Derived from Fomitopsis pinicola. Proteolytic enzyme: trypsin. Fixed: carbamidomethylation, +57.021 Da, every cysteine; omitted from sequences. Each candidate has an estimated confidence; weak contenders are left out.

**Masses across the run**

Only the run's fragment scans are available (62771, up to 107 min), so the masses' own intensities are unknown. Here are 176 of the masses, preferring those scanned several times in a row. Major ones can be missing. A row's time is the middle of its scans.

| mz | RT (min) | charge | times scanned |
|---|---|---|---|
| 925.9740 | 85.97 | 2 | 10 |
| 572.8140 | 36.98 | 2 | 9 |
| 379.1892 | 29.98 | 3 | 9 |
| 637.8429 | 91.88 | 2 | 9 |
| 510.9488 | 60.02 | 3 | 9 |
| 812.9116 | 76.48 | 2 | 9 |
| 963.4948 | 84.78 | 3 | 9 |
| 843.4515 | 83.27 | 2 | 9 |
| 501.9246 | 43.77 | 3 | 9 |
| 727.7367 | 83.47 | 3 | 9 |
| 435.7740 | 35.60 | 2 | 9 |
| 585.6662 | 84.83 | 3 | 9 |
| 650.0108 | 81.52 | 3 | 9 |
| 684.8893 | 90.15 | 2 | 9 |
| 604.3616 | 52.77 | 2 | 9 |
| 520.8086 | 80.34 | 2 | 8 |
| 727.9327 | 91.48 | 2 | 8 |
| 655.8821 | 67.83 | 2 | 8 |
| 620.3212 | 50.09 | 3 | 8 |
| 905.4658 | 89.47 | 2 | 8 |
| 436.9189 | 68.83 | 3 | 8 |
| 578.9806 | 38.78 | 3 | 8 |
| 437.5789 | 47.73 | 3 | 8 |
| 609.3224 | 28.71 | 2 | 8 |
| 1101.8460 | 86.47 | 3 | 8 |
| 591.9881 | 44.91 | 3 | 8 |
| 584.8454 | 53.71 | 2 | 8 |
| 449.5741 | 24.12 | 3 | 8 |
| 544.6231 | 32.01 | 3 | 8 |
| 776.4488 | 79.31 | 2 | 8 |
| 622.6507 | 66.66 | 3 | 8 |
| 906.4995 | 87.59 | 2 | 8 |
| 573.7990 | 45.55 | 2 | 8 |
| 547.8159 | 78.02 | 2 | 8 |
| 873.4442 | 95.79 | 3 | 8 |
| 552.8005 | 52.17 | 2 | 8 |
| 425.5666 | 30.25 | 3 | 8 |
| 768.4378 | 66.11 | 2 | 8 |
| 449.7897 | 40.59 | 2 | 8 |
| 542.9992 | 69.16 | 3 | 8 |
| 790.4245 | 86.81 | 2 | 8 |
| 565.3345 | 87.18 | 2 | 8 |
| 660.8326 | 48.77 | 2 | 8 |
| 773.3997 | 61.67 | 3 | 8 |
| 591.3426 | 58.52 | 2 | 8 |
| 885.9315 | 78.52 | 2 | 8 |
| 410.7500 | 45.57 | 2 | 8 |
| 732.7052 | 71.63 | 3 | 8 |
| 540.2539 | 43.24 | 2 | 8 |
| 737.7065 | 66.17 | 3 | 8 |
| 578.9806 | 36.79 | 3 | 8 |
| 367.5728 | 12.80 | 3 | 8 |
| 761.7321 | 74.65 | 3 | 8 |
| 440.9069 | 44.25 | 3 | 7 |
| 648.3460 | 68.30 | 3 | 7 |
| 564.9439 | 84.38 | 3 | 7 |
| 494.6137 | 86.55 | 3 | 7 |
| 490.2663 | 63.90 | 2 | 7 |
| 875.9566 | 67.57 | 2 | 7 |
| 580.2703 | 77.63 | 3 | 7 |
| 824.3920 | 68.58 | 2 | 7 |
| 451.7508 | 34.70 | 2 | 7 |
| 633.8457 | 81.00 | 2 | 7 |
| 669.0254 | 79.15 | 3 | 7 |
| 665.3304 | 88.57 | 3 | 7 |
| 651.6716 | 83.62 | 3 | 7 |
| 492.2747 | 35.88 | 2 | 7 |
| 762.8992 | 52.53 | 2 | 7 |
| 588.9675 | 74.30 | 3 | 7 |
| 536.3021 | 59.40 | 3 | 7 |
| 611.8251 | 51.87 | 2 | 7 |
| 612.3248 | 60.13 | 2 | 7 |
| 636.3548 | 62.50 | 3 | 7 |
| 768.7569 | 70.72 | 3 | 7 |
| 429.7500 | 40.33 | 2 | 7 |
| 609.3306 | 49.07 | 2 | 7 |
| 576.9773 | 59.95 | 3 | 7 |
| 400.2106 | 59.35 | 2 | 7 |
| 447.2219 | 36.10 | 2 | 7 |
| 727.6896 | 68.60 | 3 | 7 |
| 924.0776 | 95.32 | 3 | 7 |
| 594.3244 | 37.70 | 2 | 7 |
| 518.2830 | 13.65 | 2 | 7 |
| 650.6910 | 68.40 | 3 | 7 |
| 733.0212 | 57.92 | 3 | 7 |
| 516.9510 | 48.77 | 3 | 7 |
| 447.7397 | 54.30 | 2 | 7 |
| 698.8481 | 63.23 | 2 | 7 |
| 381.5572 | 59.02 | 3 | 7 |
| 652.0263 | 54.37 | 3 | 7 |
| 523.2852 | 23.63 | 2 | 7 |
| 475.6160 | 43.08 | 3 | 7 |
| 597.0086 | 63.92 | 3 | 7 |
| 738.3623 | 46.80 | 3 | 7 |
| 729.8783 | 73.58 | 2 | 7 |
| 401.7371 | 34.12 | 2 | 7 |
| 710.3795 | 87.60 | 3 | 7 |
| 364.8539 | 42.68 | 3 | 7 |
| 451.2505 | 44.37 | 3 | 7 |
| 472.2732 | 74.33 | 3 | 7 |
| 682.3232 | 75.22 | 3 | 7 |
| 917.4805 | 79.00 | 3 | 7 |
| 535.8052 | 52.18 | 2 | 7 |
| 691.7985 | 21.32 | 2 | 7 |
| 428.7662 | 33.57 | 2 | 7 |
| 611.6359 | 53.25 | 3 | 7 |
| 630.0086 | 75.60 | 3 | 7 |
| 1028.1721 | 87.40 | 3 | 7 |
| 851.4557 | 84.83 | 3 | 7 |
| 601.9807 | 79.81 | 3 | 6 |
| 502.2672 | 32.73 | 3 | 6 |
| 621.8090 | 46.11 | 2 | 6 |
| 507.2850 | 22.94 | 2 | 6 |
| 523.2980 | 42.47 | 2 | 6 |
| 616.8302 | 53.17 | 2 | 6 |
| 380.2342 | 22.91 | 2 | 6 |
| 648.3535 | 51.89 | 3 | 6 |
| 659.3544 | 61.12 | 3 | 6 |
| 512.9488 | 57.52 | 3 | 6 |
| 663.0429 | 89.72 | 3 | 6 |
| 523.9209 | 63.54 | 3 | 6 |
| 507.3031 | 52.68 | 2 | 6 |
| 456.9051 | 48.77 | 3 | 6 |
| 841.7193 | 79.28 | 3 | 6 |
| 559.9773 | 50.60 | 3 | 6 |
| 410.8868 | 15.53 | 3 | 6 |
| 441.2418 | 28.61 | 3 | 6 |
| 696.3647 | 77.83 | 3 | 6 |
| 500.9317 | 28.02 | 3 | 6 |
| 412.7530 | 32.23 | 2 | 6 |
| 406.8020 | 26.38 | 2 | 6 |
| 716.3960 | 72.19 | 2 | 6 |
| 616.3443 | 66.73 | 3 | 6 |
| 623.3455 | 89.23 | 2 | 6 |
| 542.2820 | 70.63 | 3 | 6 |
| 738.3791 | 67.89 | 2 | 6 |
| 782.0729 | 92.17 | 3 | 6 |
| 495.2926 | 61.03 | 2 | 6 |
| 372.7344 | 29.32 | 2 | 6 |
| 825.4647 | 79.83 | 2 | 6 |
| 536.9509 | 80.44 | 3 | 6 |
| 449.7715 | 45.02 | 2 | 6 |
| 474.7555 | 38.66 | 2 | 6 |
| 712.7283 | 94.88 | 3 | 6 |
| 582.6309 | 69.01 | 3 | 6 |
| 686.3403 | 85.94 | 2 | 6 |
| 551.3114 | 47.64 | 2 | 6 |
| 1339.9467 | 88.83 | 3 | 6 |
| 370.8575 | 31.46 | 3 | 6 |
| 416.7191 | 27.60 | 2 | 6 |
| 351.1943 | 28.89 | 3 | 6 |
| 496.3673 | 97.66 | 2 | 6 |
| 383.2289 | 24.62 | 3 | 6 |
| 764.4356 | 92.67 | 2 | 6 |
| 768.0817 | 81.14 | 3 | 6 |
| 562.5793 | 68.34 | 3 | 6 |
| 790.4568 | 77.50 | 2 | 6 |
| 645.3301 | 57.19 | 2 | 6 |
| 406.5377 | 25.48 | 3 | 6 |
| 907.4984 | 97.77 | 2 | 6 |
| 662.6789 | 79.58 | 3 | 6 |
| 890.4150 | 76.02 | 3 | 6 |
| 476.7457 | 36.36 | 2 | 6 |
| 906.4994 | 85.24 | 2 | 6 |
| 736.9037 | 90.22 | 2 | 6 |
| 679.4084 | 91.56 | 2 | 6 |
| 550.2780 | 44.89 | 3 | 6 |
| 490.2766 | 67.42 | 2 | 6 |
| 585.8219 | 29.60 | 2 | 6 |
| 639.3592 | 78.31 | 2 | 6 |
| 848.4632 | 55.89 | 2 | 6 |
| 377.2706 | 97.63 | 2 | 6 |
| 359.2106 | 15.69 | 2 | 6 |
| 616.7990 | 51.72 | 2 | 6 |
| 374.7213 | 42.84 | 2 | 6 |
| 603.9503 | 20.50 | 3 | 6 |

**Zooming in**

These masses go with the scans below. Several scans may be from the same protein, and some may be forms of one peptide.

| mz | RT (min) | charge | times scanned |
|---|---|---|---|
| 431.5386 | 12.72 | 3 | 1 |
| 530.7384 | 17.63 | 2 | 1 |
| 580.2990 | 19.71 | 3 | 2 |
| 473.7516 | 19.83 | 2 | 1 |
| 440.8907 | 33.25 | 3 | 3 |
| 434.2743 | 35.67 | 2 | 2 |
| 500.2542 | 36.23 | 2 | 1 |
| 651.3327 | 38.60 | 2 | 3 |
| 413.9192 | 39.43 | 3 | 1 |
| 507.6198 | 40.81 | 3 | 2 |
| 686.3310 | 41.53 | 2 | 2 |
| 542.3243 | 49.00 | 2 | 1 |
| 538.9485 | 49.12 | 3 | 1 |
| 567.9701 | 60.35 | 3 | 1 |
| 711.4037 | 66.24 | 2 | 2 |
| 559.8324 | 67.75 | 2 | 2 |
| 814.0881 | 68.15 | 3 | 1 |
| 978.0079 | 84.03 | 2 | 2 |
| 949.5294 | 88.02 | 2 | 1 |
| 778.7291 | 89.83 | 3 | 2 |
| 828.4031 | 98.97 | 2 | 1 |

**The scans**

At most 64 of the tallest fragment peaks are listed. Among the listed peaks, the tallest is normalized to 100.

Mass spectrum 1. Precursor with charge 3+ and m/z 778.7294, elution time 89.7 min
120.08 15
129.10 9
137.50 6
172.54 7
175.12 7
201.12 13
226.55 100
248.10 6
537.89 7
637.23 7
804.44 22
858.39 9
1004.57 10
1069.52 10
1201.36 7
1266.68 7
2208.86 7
Candidates:
  DLQEDKEPLFDTVDTVSAALK (confidence 0.60)
Peak identities:
mz,ion
120.08,immonium F
129.10,y1-H2O
201.12,a2
804.44,y8
858.39,b7
1004.57,y10
1266.68,y12

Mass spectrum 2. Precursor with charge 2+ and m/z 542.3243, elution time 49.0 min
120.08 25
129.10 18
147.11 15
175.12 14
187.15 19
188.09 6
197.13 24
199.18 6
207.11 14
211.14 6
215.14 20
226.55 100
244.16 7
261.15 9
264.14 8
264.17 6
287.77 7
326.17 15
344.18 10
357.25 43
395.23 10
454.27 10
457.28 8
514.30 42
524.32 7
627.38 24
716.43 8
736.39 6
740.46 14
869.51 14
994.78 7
Candidates:
  LTELIGPVGGK (confidence 0.99)
Peak identities:
mz,ion
129.10,y1-H2O
147.11,y1
187.15,a2
197.13,b2-H2O
215.14,b2
261.15,y3
326.17,b3-H2O
344.18,b3
457.28,y5
514.30,y6
740.46,y8
869.51,y9

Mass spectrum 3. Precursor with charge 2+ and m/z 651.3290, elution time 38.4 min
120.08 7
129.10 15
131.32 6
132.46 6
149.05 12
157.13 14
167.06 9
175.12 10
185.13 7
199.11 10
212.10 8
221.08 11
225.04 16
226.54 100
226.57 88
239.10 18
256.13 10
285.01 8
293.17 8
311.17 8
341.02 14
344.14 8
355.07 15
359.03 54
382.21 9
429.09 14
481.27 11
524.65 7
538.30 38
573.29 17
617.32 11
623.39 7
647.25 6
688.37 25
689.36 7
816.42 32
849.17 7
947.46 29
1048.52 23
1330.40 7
Candidates:
  VGPTMQADEVVR (confidence 0.99)
Peak identities:
mz,ion
129.10,a2
175.12,y1
256.13,GPT internal
573.29,y10 2+
617.32,y5
688.37,y6
816.42,y7
947.46,y8
1048.52,y9

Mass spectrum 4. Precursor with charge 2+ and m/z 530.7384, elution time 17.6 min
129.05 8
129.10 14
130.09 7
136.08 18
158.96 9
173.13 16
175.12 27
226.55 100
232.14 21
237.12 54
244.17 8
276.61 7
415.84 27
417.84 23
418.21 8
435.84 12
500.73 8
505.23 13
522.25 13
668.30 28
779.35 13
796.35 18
Candidates:
  TYQYSADGR (confidence 0.99)
Peak identities:
mz,ion
136.08,immonium Y
175.12,y1
232.14,y2
237.12,a2
418.21,y4
505.23,y5
668.30,y6
779.35,y7-NH3
796.35,y7

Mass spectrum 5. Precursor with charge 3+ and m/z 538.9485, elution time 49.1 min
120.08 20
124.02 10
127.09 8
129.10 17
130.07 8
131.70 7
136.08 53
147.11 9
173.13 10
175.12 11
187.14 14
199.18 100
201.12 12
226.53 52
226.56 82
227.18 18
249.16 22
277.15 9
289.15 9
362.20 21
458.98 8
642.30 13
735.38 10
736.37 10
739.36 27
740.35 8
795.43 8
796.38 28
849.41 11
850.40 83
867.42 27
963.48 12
Candidates:
  IYSLTGLAGPPTCHK (confidence 0.90)
Peak identities:
mz,ion
129.10,y1-H2O
136.08,immonium Y
147.11,y1
249.16,a2
277.15,b2
642.30,y5
739.36,y6
796.38,y7
849.41,y8-H2O
867.42,y8
963.48,y9-NH3

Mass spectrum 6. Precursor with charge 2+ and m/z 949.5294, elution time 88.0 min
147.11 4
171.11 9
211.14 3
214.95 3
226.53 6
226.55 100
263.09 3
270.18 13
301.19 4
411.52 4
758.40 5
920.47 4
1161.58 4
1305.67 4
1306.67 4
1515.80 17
Candidates:
  VAVLPLGSGALAGNGFALDR (confidence 0.90)
Peak identities:
mz,ion
171.11,b2
270.18,b3
758.40,y16 2+
920.47,y9
1305.67,y14
1306.67,y14 isotope
1515.80,y16

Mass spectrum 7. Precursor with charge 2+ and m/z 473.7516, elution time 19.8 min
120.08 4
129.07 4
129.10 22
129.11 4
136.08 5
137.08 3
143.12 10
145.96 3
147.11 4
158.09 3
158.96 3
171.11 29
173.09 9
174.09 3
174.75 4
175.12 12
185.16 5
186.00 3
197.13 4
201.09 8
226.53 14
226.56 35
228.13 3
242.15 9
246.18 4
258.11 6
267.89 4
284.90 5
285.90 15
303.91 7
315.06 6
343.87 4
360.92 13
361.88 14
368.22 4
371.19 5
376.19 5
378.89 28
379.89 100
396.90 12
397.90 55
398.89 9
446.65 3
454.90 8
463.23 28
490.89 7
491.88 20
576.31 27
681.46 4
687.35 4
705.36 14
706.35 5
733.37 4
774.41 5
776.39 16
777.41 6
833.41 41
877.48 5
Candidates:
  LGAELSSNR (confidence 0.99)
Peak identities:
mz,ion
129.11,immonium R
143.12,a2
158.09,y1-NH3
171.11,b2
175.12,y1
242.15,b3
258.11,GAE internal
371.19,b4
376.19,y3
463.23,y4
576.31,y5
705.36,y6
776.39,y7
833.41,y8

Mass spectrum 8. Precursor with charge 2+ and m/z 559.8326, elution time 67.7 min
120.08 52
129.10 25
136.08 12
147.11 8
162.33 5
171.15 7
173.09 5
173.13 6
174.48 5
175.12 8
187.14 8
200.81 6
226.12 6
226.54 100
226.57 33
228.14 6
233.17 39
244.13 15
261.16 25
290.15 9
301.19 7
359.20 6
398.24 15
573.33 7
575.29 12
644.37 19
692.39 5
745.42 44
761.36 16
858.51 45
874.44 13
Candidates:
  FLLTATLSPR (confidence 0.99)
Peak identities:
mz,ion
120.08,immonium F
175.12,y1
233.17,a2
261.16,b2
359.20,y3
573.33,y5
644.37,y6
745.42,y7
858.51,y8

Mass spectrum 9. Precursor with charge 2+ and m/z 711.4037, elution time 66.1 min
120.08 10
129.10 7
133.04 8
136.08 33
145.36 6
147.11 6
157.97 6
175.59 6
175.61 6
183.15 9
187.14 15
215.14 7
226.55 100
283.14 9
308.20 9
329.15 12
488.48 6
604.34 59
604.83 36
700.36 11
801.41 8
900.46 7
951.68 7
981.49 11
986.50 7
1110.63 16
Candidates:
  TLPPLVTPGEIER (confidence 0.90)
Peak identities:
mz,ion
187.14,a2
215.14,b2
308.20,LPP internal
604.34,y11 2+
700.36,y6
801.41,y7
1110.63,y10

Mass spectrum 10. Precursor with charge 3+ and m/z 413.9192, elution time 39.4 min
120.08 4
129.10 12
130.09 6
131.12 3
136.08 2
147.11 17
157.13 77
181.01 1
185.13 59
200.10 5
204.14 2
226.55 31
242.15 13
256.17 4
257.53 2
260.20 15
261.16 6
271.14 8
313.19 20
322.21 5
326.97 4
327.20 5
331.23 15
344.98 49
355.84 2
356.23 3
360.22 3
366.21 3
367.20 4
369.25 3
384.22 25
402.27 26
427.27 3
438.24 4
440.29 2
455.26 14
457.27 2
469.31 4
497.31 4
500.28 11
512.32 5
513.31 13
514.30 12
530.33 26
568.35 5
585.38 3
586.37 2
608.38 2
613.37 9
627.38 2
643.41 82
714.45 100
Compared with scan 2, this peptide measures about 156.10 Da heavier. Recurring here: that scan's y1, y3, y5 and y6. Moved by the same mass: scan 2's b3 to 500.28 (b4 here).
Candidates:
  RLTELIGPVGGK (confidence 0.90)
Peak identities:
mz,ion
129.10,y1-H2O
130.09,y1-NH3
147.11,y1
204.14,y2
261.16,y3
360.22,y4
457.27,y5
500.28,b4
514.30,y6
585.38,a5
613.37,b5
627.38,y7

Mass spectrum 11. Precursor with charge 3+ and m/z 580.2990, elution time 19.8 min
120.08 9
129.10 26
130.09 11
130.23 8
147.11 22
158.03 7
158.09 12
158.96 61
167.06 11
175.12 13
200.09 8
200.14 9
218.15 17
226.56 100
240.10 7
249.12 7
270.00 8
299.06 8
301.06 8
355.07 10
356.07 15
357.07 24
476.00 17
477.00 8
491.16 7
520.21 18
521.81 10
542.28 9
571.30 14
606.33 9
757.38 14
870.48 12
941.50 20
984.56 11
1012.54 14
Candidates: unassigned

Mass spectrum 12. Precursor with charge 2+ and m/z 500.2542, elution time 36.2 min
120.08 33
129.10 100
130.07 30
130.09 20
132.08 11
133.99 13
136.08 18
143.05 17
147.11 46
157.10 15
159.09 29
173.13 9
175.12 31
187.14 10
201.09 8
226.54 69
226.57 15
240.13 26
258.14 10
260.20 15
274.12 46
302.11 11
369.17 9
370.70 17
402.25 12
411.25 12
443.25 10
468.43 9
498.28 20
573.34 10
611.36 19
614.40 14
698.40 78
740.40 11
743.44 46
Candidates:
  DWSLSHVR (confidence 0.99)
Peak identities:
mz,ion
159.09,immonium W
175.12,y1
274.12,a2
302.11,b2
411.25,y3
498.28,y4
611.36,y5
698.40,y6

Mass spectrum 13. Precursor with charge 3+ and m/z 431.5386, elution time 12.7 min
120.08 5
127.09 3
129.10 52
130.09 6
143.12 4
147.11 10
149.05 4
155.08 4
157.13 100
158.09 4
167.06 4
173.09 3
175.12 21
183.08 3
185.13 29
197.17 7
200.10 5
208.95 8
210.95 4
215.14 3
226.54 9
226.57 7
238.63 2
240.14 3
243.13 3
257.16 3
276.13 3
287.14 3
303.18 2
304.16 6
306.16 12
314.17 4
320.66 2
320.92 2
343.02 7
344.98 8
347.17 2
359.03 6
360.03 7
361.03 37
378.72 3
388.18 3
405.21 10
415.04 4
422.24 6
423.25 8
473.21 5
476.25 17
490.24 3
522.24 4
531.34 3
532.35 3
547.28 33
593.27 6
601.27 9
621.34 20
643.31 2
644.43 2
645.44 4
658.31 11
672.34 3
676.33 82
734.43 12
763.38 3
Candidates:
  SRNDQVATDMR (confidence 0.90)
Peak identities:
mz,ion
158.09,y1-NH3
175.12,y1
306.16,y2
473.21,b4
522.24,y4
593.27,y5
601.27,b5
Probable second peptide in the scan: AIEAATER, 2+, precursor 430.73. Ions: b2 185.13, y2 304.16, b3 314.17, y3 405.21, y4 476.25, y5 547.28, y6 676.33

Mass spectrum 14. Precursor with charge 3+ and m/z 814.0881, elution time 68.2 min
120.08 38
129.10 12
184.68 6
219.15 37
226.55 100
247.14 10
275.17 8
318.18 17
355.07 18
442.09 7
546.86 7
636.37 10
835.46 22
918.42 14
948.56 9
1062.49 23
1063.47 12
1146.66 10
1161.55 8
Candidates:
  FVSNEFQANKEPTIGAAFLTQK (confidence 0.90)
Peak identities:
mz,ion
120.08,immonium F
129.10,y1-H2O
219.15,a2
247.14,b2
275.17,y2
636.37,y5
835.46,y8
948.56,y9
1146.66,y11

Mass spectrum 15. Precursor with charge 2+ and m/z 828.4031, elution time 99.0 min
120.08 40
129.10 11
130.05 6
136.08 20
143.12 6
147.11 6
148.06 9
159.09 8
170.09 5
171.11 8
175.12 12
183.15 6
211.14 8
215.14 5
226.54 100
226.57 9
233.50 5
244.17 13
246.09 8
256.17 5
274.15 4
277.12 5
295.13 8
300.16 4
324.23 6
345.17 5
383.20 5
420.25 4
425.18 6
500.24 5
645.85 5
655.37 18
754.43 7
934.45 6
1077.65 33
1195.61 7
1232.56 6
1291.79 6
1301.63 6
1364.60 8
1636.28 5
Candidates: unidentified

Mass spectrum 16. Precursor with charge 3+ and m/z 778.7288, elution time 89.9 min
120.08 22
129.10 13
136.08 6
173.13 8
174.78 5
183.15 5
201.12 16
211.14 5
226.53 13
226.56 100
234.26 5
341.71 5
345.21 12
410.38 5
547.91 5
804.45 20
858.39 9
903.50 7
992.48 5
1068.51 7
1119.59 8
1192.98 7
Candidates:
  DLQEDKEPLFDTVDTVSAALK (confidence 0.90)
Peak identities:
mz,ion
120.08,immonium F
129.10,y1-H2O
201.12,a2
345.21,y7 2+
804.45,y8
858.39,b7
903.50,y9
1068.51,b9
1119.59,y11

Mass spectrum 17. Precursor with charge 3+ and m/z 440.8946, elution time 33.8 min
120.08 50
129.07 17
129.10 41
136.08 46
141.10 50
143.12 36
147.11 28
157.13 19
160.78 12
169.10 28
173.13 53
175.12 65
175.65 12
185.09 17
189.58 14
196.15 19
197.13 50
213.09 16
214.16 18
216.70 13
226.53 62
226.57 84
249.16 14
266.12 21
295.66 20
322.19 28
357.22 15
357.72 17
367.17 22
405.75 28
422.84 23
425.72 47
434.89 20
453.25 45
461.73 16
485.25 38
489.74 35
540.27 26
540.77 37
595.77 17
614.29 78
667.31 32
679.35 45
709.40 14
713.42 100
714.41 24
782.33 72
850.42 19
Candidates:
  QLTGAHVEYFR (confidence 0.99)
Peak identities:
mz,ion
120.08,immonium F
136.08,immonium Y
175.12,y1
214.16,a2
266.12,GAH internal
295.66,b6-H2O 2+
322.19,y2
367.17,TGAH internal
425.72,y6 2+
434.89,p-H2O 3+
453.25,b5-H2O
485.25,y3
489.74,y8 2+
540.27,y9 2+
614.29,y4
850.42,y6

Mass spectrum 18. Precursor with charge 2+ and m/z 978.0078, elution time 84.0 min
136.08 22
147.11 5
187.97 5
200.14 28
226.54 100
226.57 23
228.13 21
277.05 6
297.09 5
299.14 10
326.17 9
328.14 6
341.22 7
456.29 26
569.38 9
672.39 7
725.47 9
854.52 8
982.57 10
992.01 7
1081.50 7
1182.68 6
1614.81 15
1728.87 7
Candidates:
  NIISDDDSLQEGVLPALR (confidence 0.90)
Peak identities:
mz,ion
200.14,a2
228.13,b2
341.22,b3
456.29,y4
569.38,y5
725.47,y7
854.52,y8
982.57,y9
1182.68,y11
1614.81,y15

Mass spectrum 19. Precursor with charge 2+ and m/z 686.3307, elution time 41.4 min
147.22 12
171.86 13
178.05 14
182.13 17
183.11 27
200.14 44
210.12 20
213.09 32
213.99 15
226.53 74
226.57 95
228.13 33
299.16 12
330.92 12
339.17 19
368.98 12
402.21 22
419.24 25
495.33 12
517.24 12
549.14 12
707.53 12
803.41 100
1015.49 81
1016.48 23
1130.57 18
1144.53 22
Candidates:
  QVEPDPASEPFR (confidence 0.90)
Peak identities:
mz,ion
200.14,a2
210.12,b2-H2O
213.09,PD internal
228.13,b2
339.17,b3-H2O
402.21,y7 2+
419.24,y3
803.41,y7
1015.49,y9
1144.53,y10

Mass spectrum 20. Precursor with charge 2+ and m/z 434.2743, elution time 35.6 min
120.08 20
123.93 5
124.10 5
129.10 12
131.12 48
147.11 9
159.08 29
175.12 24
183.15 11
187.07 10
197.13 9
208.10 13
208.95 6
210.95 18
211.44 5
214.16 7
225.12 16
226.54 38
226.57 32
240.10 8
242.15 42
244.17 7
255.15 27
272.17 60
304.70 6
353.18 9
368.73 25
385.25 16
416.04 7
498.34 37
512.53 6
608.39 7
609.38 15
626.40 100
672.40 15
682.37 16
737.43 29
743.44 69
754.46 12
Candidates:
  LQQLIPR (confidence 0.99)
Peak identities:
mz,ion
175.12,y1
214.16,a2
225.12,b2-NH3
242.15,b2
255.15,y2-NH3
272.17,y2
353.18,b3-NH3
385.25,y3
498.34,y4
609.38,y5-NH3
626.40,y5
737.43,y6-NH3
754.46,y6

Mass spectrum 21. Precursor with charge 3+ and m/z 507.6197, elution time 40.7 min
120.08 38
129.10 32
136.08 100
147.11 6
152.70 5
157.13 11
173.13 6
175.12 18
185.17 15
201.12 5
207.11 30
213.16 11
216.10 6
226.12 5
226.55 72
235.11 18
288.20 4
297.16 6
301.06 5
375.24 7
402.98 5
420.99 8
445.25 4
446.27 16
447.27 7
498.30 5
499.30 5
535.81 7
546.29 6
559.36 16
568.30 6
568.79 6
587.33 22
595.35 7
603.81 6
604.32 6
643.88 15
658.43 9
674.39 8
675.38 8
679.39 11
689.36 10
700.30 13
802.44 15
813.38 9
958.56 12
Candidates:
  YALSQGDKVIATVR (confidence 0.99)
Peak identities:
mz,ion
136.08,immonium Y
173.13,LS-CO internal
175.12,y1
185.17,VI-CO internal
201.12,LS internal
207.11,a2
213.16,VI internal
216.10,SQ internal
235.11,b2
375.24,y3
446.27,y4
559.36,y5
587.33,y11 2+
643.88,y12 2+
658.43,y6
679.39,y13 2+
958.56,y9

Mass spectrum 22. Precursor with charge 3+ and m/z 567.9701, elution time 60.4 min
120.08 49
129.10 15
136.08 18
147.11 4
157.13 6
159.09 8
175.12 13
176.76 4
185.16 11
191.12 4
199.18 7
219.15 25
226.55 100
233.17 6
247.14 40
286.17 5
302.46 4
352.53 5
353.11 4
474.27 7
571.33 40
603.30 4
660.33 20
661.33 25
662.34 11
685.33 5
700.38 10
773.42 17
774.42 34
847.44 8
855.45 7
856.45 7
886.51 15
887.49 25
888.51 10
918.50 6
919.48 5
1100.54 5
Candidates:
  VLKENAEAFEPIWR (confidence 0.90)
Peak identities:
mz,ion
120.08,immonium F
159.09,immonium W
175.12,y1
185.16,a2
286.17,y4 2+
474.27,y3
571.33,y4
662.34,b12-H2O 2+
700.38,y5
847.44,y6
855.45,b8
856.45,b8 isotope
918.50,y7
1100.54,y9-H2O

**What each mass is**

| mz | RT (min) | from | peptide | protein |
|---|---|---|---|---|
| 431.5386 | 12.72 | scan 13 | SRNDQVATDMR | Argininosuccinate lyase (S8ET75) |
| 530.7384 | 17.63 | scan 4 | TYQYSADGR | Eukaryotic translation initiation factor 2A (S8E0Q7) |
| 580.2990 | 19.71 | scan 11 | unknown | - |
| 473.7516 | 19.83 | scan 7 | LGAELSSNR | F-actin-capping protein subunit alpha (S8E4Y4) |
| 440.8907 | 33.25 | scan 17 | QLTGAHVEYFR | Phospho-2-dehydro-3-deoxyheptonate aldolase (S8E8A3) |
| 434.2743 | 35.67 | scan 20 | LQQLIPR | Argininosuccinate lyase (S8ET75) |
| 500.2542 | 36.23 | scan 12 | DWSLSHVR | Phospho-2-dehydro-3-deoxyheptonate aldolase (S8E8A3) |
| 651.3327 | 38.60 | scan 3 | VGPTMQADEVVR | Phospho-2-dehydro-3-deoxyheptonate aldolase (S8E8A3) |
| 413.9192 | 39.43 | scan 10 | RLTELIGPVGGK | Argininosuccinate lyase (S8ET75) |
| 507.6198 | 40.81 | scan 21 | YALSQGDKVIATVR | NAD(P)-binding protein (A0A165LQM5) |
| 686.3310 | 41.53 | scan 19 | QVEPDPASEPFR | F-actin-capping protein subunit alpha (S8E4Y4) |
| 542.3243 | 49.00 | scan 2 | LTELIGPVGGK | Argininosuccinate lyase (S8ET75) |
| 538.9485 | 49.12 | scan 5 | IYSLTGLAGPPTCHK | Eukaryotic translation initiation factor 2A (S8E0Q7) |
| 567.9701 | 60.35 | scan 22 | VLKENAEAFEPIWR | NAD(P)-binding protein (A0A165LQM5) |
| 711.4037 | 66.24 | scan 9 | TLPPLVTPGEIER | Phospho-2-dehydro-3-deoxyheptonate aldolase (S8E8A3) |
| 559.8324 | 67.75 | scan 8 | FLLTATLSPR | Eukaryotic translation initiation factor 2A (S8E0Q7) |
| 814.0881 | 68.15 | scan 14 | FVSNEFQANKEPTIGAAFLTQK | Ras-domain-containing protein (A0A165UCX7) |
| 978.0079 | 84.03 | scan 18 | NIISDDDSLQEGVLPALR | F-actin-capping protein subunit alpha (S8E4Y4) |
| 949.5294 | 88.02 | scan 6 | VAVLPLGSGALAGNGFALDR | Argininosuccinate lyase (S8ET75) |
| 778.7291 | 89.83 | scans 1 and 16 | DLQEDKEPLFDTVDTVSAALK | Argininosuccinate lyase (S8ET75) |
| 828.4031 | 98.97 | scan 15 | unknown | - |

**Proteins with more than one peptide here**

- Scans 2, 6, 10, 13, 16 and 20: 6 peptides of Argininosuccinate lyase (FOMPIDRAFT_1110671, S8ET75, Fomitopsis schrenkii). These scans cover residues 97-108, 114-124, 189-215 and 326-346 of its 465 residues. Scan 1 may belong here too.
- Scans 3, 9, 12 and 17: 4 peptides of Phospho-2-dehydro-3-deoxyheptonate aldolase (FOMPIDRAFT_1036613, S8E8A3, Fomitopsis schrenkii). These scans cover residues 37-49, 183-190, 310-320 and 330-341 of its 516 residues.
- Scans 4, 5 and 8: 3 peptides of Eukaryotic translation initiation factor 2A (FOMPIDRAFT_1024669, S8E0Q7, Fomitopsis schrenkii). These scans cover residues 41-49, 199-213 and 370-379 of its 632 residues.
- Scans 7, 18 and 19: 3 peptides of F-actin-capping protein subunit alpha (FOMPIDRAFT_152003, S8E4Y4, Fomitopsis schrenkii). These scans cover residues 31-48, 115-126 and 285-293 of its 299 residues.
- Scans 21 and 22: 2 peptides of NAD(P)-binding protein (DAEQUDRAFT_717599, A0A165LQM5, Daedalea quercina). These scans cover residues 25-38 and 279-292 of its 307 residues.